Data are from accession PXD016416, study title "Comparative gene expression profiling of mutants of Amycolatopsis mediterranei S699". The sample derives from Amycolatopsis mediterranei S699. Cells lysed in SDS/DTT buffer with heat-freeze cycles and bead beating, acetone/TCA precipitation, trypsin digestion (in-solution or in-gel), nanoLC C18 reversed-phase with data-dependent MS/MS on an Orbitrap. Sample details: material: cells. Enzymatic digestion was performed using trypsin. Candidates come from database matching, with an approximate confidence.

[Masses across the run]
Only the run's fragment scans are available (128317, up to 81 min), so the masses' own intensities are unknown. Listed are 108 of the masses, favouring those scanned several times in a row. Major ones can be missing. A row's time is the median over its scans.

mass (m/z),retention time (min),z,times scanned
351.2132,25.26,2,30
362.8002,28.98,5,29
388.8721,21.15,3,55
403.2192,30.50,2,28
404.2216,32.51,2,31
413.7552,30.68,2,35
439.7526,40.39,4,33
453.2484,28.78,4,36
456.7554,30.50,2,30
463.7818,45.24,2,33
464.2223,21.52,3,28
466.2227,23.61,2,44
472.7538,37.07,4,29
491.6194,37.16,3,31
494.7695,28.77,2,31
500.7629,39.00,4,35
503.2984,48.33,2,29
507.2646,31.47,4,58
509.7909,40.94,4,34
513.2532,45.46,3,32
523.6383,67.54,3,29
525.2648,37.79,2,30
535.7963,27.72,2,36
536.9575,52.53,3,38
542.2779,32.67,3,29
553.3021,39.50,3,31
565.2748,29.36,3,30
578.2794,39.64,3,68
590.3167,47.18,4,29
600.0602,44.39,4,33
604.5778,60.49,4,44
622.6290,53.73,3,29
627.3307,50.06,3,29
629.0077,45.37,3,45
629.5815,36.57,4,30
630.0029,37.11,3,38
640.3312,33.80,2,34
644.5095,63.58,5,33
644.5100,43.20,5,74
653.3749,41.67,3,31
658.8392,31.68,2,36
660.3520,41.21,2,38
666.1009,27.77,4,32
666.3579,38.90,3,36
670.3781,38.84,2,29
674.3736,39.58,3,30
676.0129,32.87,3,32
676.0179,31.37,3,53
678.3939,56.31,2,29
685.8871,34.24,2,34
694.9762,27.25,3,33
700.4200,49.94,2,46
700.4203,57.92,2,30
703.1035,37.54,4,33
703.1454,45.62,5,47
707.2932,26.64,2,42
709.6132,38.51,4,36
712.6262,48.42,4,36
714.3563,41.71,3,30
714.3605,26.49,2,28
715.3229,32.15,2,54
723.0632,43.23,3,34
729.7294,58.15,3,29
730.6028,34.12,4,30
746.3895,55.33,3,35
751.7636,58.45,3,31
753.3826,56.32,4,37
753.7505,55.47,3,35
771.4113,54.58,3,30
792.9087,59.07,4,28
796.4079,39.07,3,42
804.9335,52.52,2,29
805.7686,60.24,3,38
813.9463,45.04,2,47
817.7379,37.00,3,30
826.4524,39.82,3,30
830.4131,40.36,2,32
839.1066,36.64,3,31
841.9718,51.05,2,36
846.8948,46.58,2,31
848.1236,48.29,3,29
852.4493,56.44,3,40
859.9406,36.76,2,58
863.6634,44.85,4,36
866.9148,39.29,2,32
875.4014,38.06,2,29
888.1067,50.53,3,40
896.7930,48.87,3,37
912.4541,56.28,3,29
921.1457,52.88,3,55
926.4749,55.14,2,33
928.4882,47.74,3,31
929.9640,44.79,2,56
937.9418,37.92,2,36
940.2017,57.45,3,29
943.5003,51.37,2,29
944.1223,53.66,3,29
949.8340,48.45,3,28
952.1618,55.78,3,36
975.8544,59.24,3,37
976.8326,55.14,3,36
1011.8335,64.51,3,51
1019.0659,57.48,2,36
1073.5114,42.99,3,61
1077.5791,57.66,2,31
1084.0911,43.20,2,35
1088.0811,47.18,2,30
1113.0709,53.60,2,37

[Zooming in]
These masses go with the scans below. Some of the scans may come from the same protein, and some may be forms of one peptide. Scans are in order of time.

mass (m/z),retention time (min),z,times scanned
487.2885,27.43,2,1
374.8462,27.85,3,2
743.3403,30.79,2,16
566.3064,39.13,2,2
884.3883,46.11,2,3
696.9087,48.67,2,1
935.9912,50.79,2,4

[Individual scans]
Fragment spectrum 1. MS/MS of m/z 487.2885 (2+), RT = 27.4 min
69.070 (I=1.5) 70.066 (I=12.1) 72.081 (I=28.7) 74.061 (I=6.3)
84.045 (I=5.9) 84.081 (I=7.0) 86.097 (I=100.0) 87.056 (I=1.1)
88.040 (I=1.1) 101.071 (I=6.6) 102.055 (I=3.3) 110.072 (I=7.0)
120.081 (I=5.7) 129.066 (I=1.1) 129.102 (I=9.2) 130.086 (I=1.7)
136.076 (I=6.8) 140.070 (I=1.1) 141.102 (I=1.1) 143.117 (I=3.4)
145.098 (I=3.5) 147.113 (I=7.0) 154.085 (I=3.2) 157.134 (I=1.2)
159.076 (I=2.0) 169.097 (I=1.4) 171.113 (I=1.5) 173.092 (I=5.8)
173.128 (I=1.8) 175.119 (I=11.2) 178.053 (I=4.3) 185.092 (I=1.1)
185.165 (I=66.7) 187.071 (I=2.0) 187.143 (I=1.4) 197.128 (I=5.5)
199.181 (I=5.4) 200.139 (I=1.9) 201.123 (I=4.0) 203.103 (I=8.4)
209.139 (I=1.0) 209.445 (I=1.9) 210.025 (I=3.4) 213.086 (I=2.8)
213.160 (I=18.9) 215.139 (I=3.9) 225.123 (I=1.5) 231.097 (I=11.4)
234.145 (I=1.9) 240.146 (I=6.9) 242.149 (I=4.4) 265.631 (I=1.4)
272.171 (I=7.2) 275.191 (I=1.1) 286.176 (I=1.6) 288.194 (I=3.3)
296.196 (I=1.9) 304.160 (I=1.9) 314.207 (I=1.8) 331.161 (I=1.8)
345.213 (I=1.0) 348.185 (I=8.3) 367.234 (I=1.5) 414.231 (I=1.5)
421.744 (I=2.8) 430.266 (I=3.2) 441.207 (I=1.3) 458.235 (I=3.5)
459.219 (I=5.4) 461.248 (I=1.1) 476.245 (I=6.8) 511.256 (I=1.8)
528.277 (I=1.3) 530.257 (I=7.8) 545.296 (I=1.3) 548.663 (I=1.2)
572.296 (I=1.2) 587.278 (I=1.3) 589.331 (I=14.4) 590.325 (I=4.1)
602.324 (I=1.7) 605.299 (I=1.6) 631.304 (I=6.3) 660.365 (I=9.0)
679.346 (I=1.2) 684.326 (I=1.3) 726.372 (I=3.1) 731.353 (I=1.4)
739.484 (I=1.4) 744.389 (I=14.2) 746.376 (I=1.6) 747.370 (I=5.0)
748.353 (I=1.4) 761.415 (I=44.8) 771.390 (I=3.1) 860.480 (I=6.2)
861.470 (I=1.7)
Interpreted peaks:
72.081 → imm V
74.061 → imm T
84.045 → imm Q-NH3
84.081 → imm K-NH3
86.097 → imm L/I
87.056 → imm N
101.071 → imm Q
129.102 → y1-H2O
130.086 → y1-NH3
145.098 → internal TA-CO
147.113 → y1
173.092 → internal TA
173.128 → internal VT-CO
185.165 → a2
201.123 → internal VT
213.160 → b2
234.145 → y2
242.149 → internal LQ
286.176 → internal TAL
296.196 → b3-H2O
314.207 → b3
331.161 → y3-NH3
348.185 → y3
367.234 → b4-H2O
414.231 → internal TALQ
421.744 → y8-H2O 2+
458.235 → y4-H2O
459.219 → y4-NH3
476.245 → y4
572.296 → y5-NH3
589.331 → y5
660.365 → y6
744.389 → y7-NH3
761.415 → y7
860.480 → y8
Suggested sequence: IVTALQNSK
Certainty: 0.99

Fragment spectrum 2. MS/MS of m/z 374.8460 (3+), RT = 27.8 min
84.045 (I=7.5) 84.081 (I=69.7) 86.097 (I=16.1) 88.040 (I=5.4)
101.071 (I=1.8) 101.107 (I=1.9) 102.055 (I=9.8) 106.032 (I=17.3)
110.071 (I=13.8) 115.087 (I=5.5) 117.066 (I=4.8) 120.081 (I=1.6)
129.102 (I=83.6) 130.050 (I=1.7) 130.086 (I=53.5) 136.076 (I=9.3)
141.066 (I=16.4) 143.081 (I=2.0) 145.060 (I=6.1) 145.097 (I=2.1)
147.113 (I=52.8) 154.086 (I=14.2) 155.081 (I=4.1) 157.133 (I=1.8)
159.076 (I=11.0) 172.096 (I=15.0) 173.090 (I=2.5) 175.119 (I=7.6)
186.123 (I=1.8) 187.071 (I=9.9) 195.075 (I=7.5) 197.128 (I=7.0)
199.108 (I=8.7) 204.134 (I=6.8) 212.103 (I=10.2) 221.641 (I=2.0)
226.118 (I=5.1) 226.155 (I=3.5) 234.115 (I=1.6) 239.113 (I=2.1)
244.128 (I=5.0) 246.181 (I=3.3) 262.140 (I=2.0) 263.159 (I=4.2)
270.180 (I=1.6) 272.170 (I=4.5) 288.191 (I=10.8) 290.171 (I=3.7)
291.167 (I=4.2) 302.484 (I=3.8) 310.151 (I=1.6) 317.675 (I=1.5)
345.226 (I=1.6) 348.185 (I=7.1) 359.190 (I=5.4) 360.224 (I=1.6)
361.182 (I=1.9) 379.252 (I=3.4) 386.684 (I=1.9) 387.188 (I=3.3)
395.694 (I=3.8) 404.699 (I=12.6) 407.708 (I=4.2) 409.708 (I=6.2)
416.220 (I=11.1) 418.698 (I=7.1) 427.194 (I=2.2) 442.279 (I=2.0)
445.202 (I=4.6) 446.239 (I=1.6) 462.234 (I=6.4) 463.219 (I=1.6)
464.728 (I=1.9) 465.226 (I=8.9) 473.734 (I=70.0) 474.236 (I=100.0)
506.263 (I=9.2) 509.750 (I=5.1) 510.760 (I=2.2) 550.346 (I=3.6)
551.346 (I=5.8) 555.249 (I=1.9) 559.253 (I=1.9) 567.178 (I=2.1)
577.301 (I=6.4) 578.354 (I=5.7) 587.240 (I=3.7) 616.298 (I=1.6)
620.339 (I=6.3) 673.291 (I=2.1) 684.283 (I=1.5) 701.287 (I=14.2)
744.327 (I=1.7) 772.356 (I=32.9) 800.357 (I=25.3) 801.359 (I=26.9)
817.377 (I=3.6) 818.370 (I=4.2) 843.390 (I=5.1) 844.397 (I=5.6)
Interpreted peaks: none made
Suggested sequence: not identified

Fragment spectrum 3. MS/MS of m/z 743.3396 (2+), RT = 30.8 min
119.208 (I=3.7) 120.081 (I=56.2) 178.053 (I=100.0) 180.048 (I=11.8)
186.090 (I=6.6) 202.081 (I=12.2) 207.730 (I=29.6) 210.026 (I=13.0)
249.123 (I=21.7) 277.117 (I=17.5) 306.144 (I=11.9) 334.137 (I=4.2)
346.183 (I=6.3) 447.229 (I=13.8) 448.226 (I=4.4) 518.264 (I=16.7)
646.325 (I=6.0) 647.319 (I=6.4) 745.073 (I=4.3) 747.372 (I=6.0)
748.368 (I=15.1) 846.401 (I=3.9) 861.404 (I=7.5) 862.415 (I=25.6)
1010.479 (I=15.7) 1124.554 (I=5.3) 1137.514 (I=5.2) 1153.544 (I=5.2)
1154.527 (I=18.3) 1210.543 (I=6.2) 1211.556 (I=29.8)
Interpreted peaks: none made
Suggested sequence: not identified

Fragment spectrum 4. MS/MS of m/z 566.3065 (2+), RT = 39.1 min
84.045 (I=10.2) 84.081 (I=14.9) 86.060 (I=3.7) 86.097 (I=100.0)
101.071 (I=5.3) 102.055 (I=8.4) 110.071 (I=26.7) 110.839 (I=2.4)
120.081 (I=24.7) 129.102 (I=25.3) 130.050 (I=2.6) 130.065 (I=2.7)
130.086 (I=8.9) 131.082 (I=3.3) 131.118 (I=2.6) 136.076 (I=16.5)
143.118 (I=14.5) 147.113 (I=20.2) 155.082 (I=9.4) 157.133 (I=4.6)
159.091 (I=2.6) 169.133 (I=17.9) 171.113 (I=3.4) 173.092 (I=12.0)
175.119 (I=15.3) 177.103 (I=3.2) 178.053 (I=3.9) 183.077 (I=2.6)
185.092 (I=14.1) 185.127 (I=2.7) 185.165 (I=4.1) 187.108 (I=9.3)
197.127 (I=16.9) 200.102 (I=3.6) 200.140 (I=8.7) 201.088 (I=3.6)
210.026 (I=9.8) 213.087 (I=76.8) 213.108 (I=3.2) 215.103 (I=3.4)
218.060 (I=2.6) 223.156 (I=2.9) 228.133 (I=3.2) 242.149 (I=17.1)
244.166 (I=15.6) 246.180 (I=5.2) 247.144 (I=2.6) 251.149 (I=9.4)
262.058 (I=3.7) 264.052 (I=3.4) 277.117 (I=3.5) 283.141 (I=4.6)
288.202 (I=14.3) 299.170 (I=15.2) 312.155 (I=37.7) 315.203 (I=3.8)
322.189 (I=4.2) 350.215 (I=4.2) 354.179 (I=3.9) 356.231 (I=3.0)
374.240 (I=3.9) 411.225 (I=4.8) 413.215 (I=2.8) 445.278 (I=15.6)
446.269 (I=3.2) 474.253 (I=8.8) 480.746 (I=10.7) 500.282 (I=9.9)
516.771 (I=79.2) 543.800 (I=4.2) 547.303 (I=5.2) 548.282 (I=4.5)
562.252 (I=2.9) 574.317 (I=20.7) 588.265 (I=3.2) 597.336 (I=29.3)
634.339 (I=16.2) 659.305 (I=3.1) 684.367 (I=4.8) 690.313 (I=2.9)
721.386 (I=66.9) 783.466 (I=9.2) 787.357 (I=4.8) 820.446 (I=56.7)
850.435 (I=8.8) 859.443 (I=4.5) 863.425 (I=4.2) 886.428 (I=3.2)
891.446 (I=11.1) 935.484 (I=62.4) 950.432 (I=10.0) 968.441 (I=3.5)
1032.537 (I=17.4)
Interpreted peaks:
84.045 → imm E-H2O
84.081 → imm K-NH3
101.071 → imm Q
102.055 → imm E
120.081 → imm F
129.102 → y1-H2O
130.086 → y1-NH3
147.113 → y1
169.133 → a2
197.127 → b2
246.180 → y2
299.170 → internal AQV
312.155 → b3
356.231 → y3-H2O
374.240 → y3
411.225 → b4
445.278 → y4
516.771 → y9 2+
574.317 → y5
588.265 → internal PDVFE
659.305 → internal PDVFEA
721.386 → y6
820.446 → y7
886.428 → b8
935.484 → y8
1032.537 → y9
Suggested sequence: VPDVFEAQVK
Certainty: 0.99

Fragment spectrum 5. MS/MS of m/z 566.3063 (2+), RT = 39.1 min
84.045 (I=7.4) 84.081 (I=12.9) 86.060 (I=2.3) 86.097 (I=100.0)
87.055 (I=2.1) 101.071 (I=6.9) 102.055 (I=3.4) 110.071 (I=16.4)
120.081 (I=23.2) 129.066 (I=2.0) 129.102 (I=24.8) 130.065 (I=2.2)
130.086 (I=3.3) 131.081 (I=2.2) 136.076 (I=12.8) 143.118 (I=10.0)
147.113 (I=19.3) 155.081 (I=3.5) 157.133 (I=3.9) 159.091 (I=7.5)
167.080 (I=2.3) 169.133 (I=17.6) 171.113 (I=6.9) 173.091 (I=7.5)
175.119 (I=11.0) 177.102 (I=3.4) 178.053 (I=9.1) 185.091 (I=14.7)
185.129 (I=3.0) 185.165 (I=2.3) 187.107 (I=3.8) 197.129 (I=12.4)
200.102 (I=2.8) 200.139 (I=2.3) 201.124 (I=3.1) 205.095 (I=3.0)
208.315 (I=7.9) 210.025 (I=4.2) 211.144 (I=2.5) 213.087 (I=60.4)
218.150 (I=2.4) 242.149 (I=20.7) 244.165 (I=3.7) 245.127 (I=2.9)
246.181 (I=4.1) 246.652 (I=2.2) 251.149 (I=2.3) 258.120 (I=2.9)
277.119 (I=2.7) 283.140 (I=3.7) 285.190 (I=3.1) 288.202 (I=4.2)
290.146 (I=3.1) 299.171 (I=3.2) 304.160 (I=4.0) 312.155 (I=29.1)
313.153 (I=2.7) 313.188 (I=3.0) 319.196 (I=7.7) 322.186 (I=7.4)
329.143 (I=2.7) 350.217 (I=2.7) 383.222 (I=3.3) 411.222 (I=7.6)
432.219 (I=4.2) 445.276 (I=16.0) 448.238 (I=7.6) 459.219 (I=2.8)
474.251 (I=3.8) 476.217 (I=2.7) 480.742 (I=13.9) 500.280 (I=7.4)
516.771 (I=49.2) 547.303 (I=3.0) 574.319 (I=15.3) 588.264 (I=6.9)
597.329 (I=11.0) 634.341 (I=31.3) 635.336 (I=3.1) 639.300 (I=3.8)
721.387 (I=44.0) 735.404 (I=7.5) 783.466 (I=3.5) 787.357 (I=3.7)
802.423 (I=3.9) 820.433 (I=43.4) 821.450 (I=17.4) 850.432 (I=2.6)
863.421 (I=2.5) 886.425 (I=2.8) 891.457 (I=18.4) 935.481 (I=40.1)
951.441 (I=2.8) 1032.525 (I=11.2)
The same precursor as scan 4 and at about the same time. Shared peaks include that scan's y1, y2, y4, y5, y6, y8, y9 and y9 2+.
Interpreted peaks:
84.045 → imm E-H2O
84.081 → imm K-NH3
101.071 → imm Q
102.055 → imm E
120.081 → imm F
129.102 → y1-H2O
130.086 → y1-NH3
147.113 → y1
169.133 → a2
197.129 → b2
246.181 → y2
299.171 → internal AQV
312.155 → b3
329.143 → internal EAQ
411.222 → b4
445.276 → y4
459.219 → internal PDVF
516.771 → y9 2+
574.319 → y5
588.264 → internal PDVFE
721.387 → y6
886.425 → b8
935.481 → y8
1032.525 → y9
Suggested sequence: VPDVFEAQVK
Certainty: 0.99
Another precursor seems to contribute: AGLAWSVETAK, 2+, precursor 566.80. Ions: b2 129.066, y2 218.150, b3 242.149, b4 313.188, y3 319.196, y4 448.238, y6 634.341, y8 891.457

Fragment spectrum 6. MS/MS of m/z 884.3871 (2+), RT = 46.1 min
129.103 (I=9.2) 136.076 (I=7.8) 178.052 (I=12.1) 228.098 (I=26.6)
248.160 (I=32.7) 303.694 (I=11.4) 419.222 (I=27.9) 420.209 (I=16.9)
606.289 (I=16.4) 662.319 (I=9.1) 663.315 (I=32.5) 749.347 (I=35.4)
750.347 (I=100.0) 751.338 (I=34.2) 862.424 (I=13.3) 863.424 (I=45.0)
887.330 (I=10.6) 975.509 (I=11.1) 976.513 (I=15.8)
Interpreted peaks: none made
Suggested sequence: not identified

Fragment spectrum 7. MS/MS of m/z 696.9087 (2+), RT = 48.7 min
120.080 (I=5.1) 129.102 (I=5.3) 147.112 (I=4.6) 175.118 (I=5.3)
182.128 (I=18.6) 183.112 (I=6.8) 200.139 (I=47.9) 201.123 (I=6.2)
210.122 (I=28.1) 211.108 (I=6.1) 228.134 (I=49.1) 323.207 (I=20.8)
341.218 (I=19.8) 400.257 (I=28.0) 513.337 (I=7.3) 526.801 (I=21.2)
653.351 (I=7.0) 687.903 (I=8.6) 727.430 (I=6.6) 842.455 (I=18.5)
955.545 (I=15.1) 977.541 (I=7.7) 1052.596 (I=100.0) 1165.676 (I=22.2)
Interpreted peaks:
129.102 → y1-H2O
147.112 → y1
200.139 → a2
210.122 → b2-H2O
211.108 → b2-NH3
228.134 → b2
323.207 → b3-H2O
341.218 → b3
400.257 → y4
513.337 → y5
526.801 → y10 2+
653.351 → internal PLDDVI
687.903 → p-H2O 2+
727.430 → y7
842.455 → y8
955.545 → y9
1052.596 → y10
1165.676 → y11
Suggested sequence: QVLPLDDVIGPVK
Certainty: 0.99

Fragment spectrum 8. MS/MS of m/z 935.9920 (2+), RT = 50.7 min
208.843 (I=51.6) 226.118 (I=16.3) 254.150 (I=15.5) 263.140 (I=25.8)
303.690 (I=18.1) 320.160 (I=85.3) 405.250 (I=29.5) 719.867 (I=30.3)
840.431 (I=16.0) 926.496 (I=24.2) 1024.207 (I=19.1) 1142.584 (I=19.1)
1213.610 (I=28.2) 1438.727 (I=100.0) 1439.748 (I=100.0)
Interpreted peaks:
226.118 → internal PQ
263.140 → b2
320.160 → b3
719.867 → y12 2+
926.496 → y7
1142.584 → y9
1213.610 → y10
1438.727 → y12
Suggested sequence: VYGIPQATDTQVLFYR
Certainty: 0.90

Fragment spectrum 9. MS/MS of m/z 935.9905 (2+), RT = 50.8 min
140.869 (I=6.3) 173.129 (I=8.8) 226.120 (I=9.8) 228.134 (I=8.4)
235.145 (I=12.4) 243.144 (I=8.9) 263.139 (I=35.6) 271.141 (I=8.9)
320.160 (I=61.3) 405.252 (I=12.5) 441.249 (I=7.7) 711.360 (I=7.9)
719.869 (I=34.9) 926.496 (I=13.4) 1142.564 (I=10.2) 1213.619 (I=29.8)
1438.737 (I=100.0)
Same precursor as scan 8 and at about the same time. Shared peaks include scan 8's b2, b3, y10, y12 and y12 2+.
Interpreted peaks:
226.120 → internal PQ
228.134 → internal QV
235.145 → a2
263.139 → b2
320.160 → b3
711.360 → y12-NH3 2+
719.869 → y12 2+
1213.619 → y10
1438.737 → y12
Suggested sequence: VYGIPQATDTQVLFYR
Certainty: 0.90

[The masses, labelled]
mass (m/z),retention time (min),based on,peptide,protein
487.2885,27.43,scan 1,IVTALQNSK,Sugar ABC transporter periplasmic protein (A0A9R0UDQ4)
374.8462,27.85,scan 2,no label,-
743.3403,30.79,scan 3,no label,-
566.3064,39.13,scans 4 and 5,VPDVFEAQVK,Sugar ABC transporter periplasmic protein (A0A9R0UDQ4)
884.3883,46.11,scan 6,no label,-
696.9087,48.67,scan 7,QVLPLDDVIGPVK,Sugar ABC transporter periplasmic protein (A0A9R0UDQ4)
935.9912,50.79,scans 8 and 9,VYGIPQATDTQVLFYR,Sugar ABC transporter periplasmic protein (A0A9R0UDQ4)

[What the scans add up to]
- Scans 1, 4, 5, 7, 8 and 9: 4 peptides of Sugar ABC transporter periplasmic protein (RAM_43165, A0A9R0UDQ4). These scans cover residues 79-97, 105-117 and 134-149 of its 416 residues.